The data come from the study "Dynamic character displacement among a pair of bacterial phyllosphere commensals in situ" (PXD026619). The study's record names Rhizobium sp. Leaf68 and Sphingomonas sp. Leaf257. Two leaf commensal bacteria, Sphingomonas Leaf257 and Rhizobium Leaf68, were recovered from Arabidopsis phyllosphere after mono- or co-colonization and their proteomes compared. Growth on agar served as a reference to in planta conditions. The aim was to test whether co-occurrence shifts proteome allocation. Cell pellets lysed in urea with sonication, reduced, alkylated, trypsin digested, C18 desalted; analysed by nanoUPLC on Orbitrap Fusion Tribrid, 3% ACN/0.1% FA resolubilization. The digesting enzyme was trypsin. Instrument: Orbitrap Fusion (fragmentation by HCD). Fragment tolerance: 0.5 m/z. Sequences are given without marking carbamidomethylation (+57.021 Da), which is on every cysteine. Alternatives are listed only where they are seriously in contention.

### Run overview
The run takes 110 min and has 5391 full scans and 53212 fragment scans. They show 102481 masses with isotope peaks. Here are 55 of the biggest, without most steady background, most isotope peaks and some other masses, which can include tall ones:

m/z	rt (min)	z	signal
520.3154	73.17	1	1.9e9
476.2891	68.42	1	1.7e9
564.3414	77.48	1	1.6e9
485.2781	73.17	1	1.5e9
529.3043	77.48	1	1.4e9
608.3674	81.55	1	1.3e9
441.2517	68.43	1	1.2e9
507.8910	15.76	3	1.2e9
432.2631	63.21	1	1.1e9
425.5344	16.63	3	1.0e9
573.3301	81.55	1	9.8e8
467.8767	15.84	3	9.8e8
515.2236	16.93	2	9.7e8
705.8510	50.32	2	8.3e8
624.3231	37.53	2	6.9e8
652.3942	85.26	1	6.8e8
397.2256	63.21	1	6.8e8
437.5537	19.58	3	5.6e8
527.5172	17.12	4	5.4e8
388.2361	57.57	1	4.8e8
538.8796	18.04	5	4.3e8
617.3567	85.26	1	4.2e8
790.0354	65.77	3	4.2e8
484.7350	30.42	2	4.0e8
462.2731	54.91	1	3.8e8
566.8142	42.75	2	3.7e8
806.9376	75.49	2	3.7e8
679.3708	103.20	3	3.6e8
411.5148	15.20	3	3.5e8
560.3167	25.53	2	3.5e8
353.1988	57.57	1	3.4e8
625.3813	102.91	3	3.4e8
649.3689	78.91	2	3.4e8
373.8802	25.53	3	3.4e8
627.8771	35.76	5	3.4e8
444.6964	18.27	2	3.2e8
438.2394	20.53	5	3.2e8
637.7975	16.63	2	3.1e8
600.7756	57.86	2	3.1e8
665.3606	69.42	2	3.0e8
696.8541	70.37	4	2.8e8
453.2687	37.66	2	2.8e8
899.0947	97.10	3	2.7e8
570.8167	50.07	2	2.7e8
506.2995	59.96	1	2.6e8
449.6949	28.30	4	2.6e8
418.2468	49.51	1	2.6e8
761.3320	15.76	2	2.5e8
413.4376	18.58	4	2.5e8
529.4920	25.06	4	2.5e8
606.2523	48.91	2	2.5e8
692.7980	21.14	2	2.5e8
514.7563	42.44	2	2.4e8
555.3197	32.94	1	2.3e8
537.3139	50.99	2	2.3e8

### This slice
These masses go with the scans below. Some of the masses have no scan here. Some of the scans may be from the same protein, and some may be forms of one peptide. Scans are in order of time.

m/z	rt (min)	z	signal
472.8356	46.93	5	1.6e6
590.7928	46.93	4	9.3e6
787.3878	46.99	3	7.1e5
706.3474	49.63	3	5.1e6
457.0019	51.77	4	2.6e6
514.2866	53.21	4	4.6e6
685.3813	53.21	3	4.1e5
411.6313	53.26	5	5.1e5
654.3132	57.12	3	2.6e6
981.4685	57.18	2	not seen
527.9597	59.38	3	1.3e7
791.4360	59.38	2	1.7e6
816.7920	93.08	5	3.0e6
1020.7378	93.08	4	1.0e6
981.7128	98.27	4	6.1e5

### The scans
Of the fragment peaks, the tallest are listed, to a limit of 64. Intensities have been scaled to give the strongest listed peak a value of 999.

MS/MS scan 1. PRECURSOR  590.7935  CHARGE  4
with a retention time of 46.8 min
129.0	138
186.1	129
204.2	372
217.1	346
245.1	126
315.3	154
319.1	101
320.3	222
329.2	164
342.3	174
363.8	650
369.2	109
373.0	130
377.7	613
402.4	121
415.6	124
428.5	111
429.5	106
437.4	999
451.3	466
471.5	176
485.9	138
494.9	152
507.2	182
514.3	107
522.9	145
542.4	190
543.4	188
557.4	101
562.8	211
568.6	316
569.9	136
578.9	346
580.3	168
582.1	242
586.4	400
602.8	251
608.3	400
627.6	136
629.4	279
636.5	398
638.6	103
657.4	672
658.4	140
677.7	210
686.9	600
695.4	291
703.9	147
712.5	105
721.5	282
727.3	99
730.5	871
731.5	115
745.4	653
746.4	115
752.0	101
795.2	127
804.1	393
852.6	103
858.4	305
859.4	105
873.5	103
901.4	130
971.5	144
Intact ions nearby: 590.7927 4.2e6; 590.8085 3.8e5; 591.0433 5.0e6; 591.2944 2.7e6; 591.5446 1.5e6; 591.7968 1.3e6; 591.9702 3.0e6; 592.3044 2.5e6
Peak labels: 204.2 y2 +GK, 507.2 y5 +SSE, 608.3 y6 +T, 745.4 y7 +H, 858.4 y8 +L, 971.5 y9 +L, 578.9 y11 2+ +AN, 636.5 y12 2+ +D, 686.9 y13 2+ +T, 730.5 y14 2+ +S, 804.1 y15 2+ +F, 852.6 y16 2+ +P, 568.6 y16 3+, 657.4 b6, 329.2 b6 2+, 377.7 b7 2+ +P, 901.4 b8 +F, 451.3 b8 2+, 494.9 b9 2+ +S, 602.8 b11 2+ +TD, 638.6 b12 2+ +A, 695.4 b13 2+ +N, 752.0 b14 2+ +L, 186.1 y2-H2O, 727.3 y7-H2O, 873.5 a8, 658.4 b6 iso1, 746.4 y7 iso1, 859.4 y8 iso1
ID: DKRGEAPFSTDANLLHTSSEGK
Confidence: high
Source protein: Argininosuccinate synthase (argG, A0A7Y7UQN2, Sphingomonas sanguinis)

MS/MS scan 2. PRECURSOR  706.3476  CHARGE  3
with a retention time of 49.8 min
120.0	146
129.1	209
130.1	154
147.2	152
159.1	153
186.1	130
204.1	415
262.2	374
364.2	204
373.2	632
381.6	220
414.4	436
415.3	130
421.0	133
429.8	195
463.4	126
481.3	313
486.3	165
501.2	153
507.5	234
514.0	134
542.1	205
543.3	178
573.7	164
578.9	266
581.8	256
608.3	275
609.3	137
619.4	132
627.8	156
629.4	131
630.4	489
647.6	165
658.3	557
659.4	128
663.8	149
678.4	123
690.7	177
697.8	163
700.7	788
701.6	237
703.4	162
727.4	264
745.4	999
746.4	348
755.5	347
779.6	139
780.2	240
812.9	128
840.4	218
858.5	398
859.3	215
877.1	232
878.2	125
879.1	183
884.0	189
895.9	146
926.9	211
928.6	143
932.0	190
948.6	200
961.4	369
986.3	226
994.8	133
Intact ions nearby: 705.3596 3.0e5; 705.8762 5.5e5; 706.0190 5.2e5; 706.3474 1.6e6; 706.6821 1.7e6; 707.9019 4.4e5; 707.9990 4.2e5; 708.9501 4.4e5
Compared with scan 1, the neutral mass is about 243.12 Da lighter. Recurring here: scan 1's y2, y6, y8 and y11 2+. Shifted by that mass, divided by the ion's charge: scan 1's b6 to 414.4 (b4 here), b8 to 658.3 (b6 here), b11 2+ to 481.3 (b9 2+ here), b14 2+ to 630.4 (b12 2+ here).
Peak labels: 147.2 y1 +K, 204.1 y2 +G, 608.3 y6, 858.5 y8 +LH, 429.8 y8 2+, 486.3 y9 2+ +L, 578.9 y11 2+ +AN, 414.4 b4, 658.3 b6 +PF, 961.4 b9 +STD, 481.3 b9 2+, 630.4 b12 2+ +ANL, 755.5 b14 2+ +LH, 986.3 b19 2+, 884.0 b17-H2O 2+, 948.6 b18-H2O 2+, 129.1 a1 or y1-H2O, 186.1 a2 or y2-H2O, 373.2 b7 2+ or y7 2+, 727.4 b7-H2O or y7-H2O, 745.4 y7 or b7, 700.7 parent-H2O 3+, 120.0 imm F, 415.3 b4 iso1, 609.3 y6 iso1, 659.4 b6 iso1, 859.3 y8 iso1
ID: RGEAPFSTDANLLHTSSEGK
Confidence: high
Source protein: Argininosuccinate synthase (argG, A0A7Y7UQN2, Sphingomonas sanguinis)

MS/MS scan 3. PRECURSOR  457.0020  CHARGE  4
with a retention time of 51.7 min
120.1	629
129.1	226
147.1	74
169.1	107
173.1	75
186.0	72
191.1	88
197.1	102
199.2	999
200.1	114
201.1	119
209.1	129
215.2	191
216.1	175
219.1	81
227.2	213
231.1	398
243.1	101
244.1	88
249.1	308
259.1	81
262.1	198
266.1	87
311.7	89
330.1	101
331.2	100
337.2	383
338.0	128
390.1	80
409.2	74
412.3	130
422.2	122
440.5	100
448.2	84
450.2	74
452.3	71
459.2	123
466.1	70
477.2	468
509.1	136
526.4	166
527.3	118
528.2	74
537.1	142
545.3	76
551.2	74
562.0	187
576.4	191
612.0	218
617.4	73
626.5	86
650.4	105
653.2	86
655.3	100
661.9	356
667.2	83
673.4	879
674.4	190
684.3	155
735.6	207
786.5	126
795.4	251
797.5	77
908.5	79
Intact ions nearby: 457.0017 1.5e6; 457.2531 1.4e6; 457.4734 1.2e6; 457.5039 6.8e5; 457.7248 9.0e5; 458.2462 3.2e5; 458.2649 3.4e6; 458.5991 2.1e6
Peak labels: 147.1 y1 +K, 262.1 y2 +D, 390.1 y3 +K, 477.2 y4 +S, 576.4 y5 +V, 673.4 y6 +P, 337.2 y6 2+, 786.5 y7 +I, 526.4 y9 2+ +HQ, 562.0 y10 2+ +A, 626.5 y11 2+ +E, 661.9 y12 2+ +A, 735.6 y13 2+ +F, 227.2 b2 +LI, 129.1 y1-H2O, 459.2 y4-H2O, 617.4 y11-H2O 2+, 199.2 a2, 120.1 imm F, 674.4 y6 iso1
ID: LIEFAEAHQIPVSKDK
Confidence: high
Source protein: Argininosuccinate synthase (argG, A0A7Y7UQN2, Sphingomonas sanguinis)

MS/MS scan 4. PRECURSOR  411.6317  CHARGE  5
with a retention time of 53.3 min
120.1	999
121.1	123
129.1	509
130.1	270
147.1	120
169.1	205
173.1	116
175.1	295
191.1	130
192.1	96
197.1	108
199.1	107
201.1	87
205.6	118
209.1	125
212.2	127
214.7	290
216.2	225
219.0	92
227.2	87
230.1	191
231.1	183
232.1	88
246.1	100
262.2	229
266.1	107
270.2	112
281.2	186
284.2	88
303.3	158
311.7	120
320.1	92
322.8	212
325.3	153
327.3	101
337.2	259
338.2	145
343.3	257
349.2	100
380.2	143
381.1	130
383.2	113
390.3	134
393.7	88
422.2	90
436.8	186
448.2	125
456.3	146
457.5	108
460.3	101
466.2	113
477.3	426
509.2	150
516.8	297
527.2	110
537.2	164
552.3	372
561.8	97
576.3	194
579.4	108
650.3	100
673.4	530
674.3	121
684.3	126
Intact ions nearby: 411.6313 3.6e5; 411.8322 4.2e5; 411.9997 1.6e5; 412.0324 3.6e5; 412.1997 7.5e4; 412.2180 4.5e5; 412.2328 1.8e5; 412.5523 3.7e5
Compared with scan 3, this peptide measures about 229.14 Da heavier. The peaks in common include scan 3's y1, y2, y3, y4, y5 and y6. Moved by the same mass: scan 3's b2 to 456.3 (b4 here).
Peak labels: 147.1 y1 +K, 262.2 y2 +D, 390.3 y3 +K, 477.3 y4 +S, 576.3 y5 +V, 673.4 y6 +P, 230.1 b2 +TK, 343.3 b3 +L, 456.3 b4 +I, 129.1 y1-H2O, 561.8 y10 2+ or b10-H2O 2+, 120.1 imm F, 674.3 y6 iso1
ID: TKLIEFAEAHQIPVSKDK
Confidence: high
Source protein: Argininosuccinate synthase (argG, A0A7Y7UQN2, Sphingomonas sanguinis)

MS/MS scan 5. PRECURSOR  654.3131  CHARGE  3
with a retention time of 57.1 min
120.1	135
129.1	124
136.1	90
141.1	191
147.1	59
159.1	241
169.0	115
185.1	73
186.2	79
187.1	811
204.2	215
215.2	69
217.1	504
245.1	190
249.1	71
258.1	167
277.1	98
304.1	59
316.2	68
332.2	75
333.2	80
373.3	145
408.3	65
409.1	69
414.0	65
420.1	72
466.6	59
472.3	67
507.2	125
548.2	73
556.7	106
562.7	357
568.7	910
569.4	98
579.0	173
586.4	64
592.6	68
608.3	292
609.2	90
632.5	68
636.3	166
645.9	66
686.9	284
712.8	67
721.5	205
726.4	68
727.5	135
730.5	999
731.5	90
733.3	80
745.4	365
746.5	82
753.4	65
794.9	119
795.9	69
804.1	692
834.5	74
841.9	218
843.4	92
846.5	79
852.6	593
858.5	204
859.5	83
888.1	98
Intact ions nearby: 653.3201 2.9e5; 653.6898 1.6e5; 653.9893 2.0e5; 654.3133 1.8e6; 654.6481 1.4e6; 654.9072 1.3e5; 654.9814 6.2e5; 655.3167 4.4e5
Against scan 2, the neutral mass is about 156.10 Da lighter. The peaks in common include that scan's y1, y2, y6, y8 and y11 2+. Shifted by that mass: that scan's b4 to 258.1 (b3 here).
Peak labels: 147.1 y1 +K, 204.2 y2 +G, 333.2 y3 +E, 420.1 y4 +S, 507.2 y5 +S, 608.3 y6 +T, 745.4 y7 +H, 373.3 y7 2+, 858.5 y8 +L, 579.0 y11 2+ +ANL, 636.3 y12 2+ +D, 686.9 y13 2+ +T, 730.5 y14 2+ +S, 804.1 y15 2+ +F, 852.6 y16 2+ +P, 568.7 y16 3+, 888.1 y17 2+ +A, 187.1 b2 +GE, 258.1 b3 +A, 129.1 y1-H2O, 316.2 y3-NH3, 721.5 y14-H2O 2+, 794.9 y15-H2O 2+, 843.4 y16-H2O 2+, 169.0 b2-H2O, 159.1 a2, 120.1 imm F, 609.2 y6 iso1, 746.5 y7 iso1, 859.5 y8 iso1
ID: GEAPFSTDANLLHTSSEGK
Confidence: high
Source protein: Argininosuccinate synthase (argG, A0A7Y7UQN2, Sphingomonas sanguinis)

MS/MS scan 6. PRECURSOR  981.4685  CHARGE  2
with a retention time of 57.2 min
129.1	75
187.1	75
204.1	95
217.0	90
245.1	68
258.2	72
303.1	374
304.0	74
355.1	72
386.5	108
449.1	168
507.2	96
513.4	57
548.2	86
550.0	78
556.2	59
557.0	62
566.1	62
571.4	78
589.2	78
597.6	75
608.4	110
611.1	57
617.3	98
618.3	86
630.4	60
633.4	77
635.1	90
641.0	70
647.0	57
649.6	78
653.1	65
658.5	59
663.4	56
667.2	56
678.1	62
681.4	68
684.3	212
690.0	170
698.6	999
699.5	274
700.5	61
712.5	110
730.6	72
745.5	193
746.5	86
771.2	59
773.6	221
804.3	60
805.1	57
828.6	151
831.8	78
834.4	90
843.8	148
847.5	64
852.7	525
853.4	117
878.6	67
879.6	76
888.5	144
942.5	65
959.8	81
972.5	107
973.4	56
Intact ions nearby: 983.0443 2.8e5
Peak labels: 204.1 y2 +GK, 507.2 y5 +SSE, 608.4 y6 +T, 745.5 y7 +H, 852.7 y16 2+, 258.2 b3 +GEA, 355.1 b4 +P, 589.2 b6 +FS, 129.1 y1-H2O, 571.4 b6-H2O, 746.5 y7 iso1
ID: GEAPFSTDANLLHTSSEGK via the M+1 peak
Confidence: high
Source protein: Argininosuccinate synthase (argG, A0A7Y7UQN2, Sphingomonas sanguinis)

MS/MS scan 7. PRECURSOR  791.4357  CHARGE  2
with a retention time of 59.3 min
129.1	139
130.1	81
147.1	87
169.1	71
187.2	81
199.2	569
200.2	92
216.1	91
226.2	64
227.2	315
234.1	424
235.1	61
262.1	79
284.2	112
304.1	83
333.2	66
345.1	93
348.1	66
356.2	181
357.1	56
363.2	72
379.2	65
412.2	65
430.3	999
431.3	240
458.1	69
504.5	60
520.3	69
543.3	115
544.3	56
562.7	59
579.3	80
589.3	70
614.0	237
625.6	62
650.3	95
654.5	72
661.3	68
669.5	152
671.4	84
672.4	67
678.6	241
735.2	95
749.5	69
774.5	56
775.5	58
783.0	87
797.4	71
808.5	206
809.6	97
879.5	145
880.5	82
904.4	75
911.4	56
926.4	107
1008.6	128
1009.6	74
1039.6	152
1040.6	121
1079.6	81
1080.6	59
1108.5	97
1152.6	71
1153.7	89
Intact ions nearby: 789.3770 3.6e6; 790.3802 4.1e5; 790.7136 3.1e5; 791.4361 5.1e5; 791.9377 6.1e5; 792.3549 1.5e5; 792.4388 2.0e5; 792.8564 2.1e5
Compared with scan 3, this peptide measures about 243.12 Da lighter. Recurring here: scan 3's b2 and y1. Shifted by that mass, divided by the ion's charge: scan 3's y4 to 234.1 (y2 here), y5 to 333.2 (y3 here), y6 to 430.3 (y4 here), y7 to 543.3 (y5 here), y13 2+ to 614.0 (y11 2+ here).
Peak labels: 147.1 y1 +K, 234.1 y2 +S, 333.2 y3 +V, 430.3 y4 +P, 543.3 y5 +I, 671.4 y6 +Q, 808.5 y7 +H, 879.5 y8 +A, 1008.6 y9 +E, 1079.6 y10 +A, 614.0 y11 2+ +F, 678.6 y12 2+ +E, 735.2 y13 2+ +I, 227.2 b2 +LI, 356.2 b3 +E, 774.5 b7, 911.4 b8 +H, 1039.6 b9 +Q, 520.3 b9 2+, 1152.6 b10 +I, 129.1 y1-H2O, 216.1 y2-H2O, 412.2 y4-H2O, 654.5 y6-NH3, 669.5 y12-H2O 2+, 199.2 a2, 357.1 b3 iso1, 431.3 y4 iso1, 809.6 y7 iso1, 880.5 y8 iso1, 1009.6 y9 iso1, 1040.6 b9 iso1, 1080.6 y10 iso1
ID: LIEFAEAHQIPVSK
Confidence: high
Source protein: Argininosuccinate synthase (argG, A0A7Y7UQN2, Sphingomonas sanguinis)

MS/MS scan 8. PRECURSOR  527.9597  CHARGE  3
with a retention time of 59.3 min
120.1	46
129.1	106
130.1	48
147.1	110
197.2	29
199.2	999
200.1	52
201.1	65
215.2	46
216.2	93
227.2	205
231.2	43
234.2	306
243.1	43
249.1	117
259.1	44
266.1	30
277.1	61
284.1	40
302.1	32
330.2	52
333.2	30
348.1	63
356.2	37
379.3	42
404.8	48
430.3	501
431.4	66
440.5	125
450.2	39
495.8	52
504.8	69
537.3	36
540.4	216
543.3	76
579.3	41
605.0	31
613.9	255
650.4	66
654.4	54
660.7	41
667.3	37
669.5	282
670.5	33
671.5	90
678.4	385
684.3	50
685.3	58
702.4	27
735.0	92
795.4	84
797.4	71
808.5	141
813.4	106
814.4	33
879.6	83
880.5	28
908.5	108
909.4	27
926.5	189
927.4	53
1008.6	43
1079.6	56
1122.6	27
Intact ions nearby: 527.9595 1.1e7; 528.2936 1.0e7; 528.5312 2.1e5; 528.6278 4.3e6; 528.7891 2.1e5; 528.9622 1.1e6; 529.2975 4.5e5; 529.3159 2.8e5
The same neutral mass as scan 7, in a different charge state and at about the same time. Shared peaks include that scan's y6, y7, y8, y9, y10, y11 2+, y12 2+ and y13 2+.
Peak labels: 147.1 y1 +K, 234.2 y2 +S, 333.2 y3 +V, 430.3 y4 +P, 543.3 y5 +I, 671.5 y6 +Q, 808.5 y7 +H, 404.8 y7 2+, 879.6 y8 +A, 440.5 y8 2+, 1008.6 y9 +E, 504.8 y9 2+, 1079.6 y10 +A, 540.4 y10 2+, 613.9 y11 2+ +F, 678.4 y12 2+ +E, 735.0 y13 2+ +I, 227.2 b2 +LI, 356.2 b3 +E, 129.1 y1-H2O, 654.4 y6-NH3, 669.5 y12-H2O 2+, 685.3 b6-H2O, 199.2 a2, 120.1 imm F, 431.4 y4 iso1, 880.5 y8 iso1
ID: LIEFAEAHQIPVSK
Confidence: high
Source protein: Argininosuccinate synthase (argG, A0A7Y7UQN2, Sphingomonas sanguinis)

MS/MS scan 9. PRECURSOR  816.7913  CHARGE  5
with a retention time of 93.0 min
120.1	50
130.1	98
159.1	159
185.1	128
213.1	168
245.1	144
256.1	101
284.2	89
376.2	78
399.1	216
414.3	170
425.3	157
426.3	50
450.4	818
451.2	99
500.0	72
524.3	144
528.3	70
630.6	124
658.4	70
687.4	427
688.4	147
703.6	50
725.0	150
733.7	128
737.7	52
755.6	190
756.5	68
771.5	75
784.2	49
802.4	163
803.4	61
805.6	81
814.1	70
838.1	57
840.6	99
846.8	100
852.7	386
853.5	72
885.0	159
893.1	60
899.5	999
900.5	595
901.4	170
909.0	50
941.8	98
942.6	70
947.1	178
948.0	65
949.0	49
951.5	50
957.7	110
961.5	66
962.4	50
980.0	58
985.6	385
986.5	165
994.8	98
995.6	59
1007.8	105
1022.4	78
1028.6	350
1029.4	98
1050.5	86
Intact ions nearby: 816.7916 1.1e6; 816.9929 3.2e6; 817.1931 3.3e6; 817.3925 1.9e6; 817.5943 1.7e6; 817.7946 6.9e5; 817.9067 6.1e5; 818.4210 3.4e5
Compared with scan 2, this peptide measures about 1962.90 Da heavier. Recurring here: that scan's b4, b6, b9, b12 2+ and b14 2+.
Peak labels: 425.3 y3 +YSR, 213.1 y3 2+, 524.3 y4 +V, 687.4 y5 +Y, 802.4 y6 +D, 899.5 y7 +P, 450.4 y7 2+, 500.0 y8 2+ +V, 414.3 b4, 256.1 b5 2+ +P, 658.4 b6 +F, 961.5 b9 +STD, 630.6 b12 2+ +ANL, 755.6 b14 2+ +LH, 893.1 b17 2+ +TSS, 957.7 b18 2+ +E, 1050.5 b20 2+ +GK, 733.7 b21 3+ +V, 852.7 b24 3+ +LED, 947.1 b26 3+ +PW, 1028.6 b28 3+ +DE, 245.1 y2-NH3, 985.6 b27 3+ or b19 2+, 120.1 imm F, 159.1 imm W, 426.3 y3 iso1, 688.4 y5 iso1, 803.4 y6 iso1, 900.5 y7 iso1, 962.4 b9 iso1
ID: RGEAPFSTDANLLHTSSEGKVLEDPWDEVPDYVYSR
Confidence: high
Source protein: Argininosuccinate synthase (argG, A0A7Y7UQN2, Sphingomonas sanguinis)

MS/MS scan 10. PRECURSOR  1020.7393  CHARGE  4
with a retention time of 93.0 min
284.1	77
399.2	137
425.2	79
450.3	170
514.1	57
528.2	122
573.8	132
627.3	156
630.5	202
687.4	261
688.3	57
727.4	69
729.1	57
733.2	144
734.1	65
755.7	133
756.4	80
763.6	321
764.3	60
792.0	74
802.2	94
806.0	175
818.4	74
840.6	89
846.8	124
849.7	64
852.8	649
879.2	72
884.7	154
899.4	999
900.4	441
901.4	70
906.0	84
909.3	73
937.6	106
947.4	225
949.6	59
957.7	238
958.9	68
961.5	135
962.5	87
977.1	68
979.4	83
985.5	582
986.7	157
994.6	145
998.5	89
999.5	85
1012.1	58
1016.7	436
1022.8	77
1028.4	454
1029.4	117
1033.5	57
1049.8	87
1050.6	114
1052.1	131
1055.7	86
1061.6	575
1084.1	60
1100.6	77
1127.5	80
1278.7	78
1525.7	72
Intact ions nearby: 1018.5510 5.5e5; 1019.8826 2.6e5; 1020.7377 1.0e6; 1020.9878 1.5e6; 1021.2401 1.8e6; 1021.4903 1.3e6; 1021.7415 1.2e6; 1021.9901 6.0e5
Same neutral mass as scan 9, in a different charge state and at about the same time. Shared peaks include scan 9's b18 2+, b24 3+, b28 3+, y3, y5, y6, y7 and y7 2+.
Peak labels: 425.2 y3 +YSR, 687.4 y5 +YV, 802.2 y6 +D, 899.4 y7 +P, 450.3 y7 2+, 998.5 y8 +V, 1127.5 y9 +E, 1525.7 y12 +PWD, 763.6 y12 2+, 1084.1 y18 2+, 961.5 b9, 573.8 b11 2+ +AN, 630.5 b12 2+ +L, 755.7 b14 2+ +LH, 806.0 b15 2+ +T, 849.7 b16 2+ +S, 957.7 b18 2+ +SE, 852.8 b24 3+, 985.5 b27 3+ +PWD, 1028.4 b28 3+ +E, 1061.6 b29 3+ +V, 727.4 b7-H2O, 977.1 b19-H2O 2+, 688.3 y5 iso1, 900.4 y7 iso1, 962.5 b9 iso1
ID: RGEAPFSTDANLLHTSSEGKVLEDPWDEVPDYVYSR
Confidence: high
Source protein: Argininosuccinate synthase (argG, A0A7Y7UQN2, Sphingomonas sanguinis)

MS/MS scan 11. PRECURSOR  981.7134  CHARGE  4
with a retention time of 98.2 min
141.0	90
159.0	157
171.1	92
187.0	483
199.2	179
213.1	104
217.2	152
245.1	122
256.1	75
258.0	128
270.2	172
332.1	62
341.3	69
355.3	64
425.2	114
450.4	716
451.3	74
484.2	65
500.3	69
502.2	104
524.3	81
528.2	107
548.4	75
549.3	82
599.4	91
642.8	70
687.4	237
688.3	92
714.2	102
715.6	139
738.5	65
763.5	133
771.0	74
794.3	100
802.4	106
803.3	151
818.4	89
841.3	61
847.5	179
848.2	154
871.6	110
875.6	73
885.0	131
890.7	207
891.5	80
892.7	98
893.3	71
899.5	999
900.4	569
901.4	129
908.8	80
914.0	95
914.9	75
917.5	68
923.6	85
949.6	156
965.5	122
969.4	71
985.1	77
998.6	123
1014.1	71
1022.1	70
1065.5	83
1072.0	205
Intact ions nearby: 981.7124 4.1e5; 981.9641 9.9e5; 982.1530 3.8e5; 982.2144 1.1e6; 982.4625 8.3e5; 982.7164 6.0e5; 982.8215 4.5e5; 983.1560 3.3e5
Compared with scan 9, the neutral mass is about 156.10 Da lighter. Recurring here: that scan's y3, y4, y5, y6, y7 and y7 2+. Shifted by that mass: scan 9's b4 to 258.0 (b3 here), b6 to 502.2 (b5 here).
Peak labels: 425.2 y3 +YSR, 524.3 y4 +V, 687.4 y5 +Y, 802.4 y6 +D, 899.5 y7 +P, 450.4 y7 2+, 998.6 y8 +V, 763.5 y12 2+, 187.0 b2 +GE, 258.0 b3 +A, 355.3 b4 +P, 502.2 b5 +F, 245.1 y2-NH3, 484.2 b5-H2O, 159.0 imm W, 688.3 y5 iso1, 900.4 y7 iso1
ID: GEAPFSTDANLLHTSSEGKVLEDPWDEVPDYVYSR
Confidence: fairly high
Source protein: Argininosuccinate synthase (argG, A0A7Y7UQN2, Sphingomonas sanguinis)

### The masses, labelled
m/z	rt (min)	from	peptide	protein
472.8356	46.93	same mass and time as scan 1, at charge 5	DKRGEAPFSTDANLLHTSSEGK	argG
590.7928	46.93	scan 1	DKRGEAPFSTDANLLHTSSEGK	argG
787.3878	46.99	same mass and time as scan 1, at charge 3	DKRGEAPFSTDANLLHTSSEGK	argG
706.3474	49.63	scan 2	RGEAPFSTDANLLHTSSEGK	argG
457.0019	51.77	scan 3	LIEFAEAHQIPVSKDK	argG
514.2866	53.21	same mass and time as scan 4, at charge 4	TKLIEFAEAHQIPVSKDK	argG
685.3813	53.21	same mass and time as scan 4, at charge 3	TKLIEFAEAHQIPVSKDK	argG
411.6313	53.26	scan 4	TKLIEFAEAHQIPVSKDK	argG
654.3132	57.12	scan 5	GEAPFSTDANLLHTSSEGK	argG
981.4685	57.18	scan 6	GEAPFSTDANLLHTSSEGK via the M+1 peak	argG
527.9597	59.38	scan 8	LIEFAEAHQIPVSK	argG
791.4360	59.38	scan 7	LIEFAEAHQIPVSK	argG
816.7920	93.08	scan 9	RGEAPFSTDANLLHTSSEGKVLEDPWDEVPDYVYSR	argG
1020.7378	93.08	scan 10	RGEAPFSTDANLLHTSSEGKVLEDPWDEVPDYVYSR	argG
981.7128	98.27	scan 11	GEAPFSTDANLLHTSSEGKVLEDPWDEVPDYVYSR	argG

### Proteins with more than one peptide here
- Scans 1, 2, 3, 4, 5, 6, 7, 8, 9, 10 and 11: 8 peptides of Argininosuccinate synthase (argG, A0A7Y7UQN2, Sphingomonas sanguinis). These scans cover residues 158-211 of its 406 residues.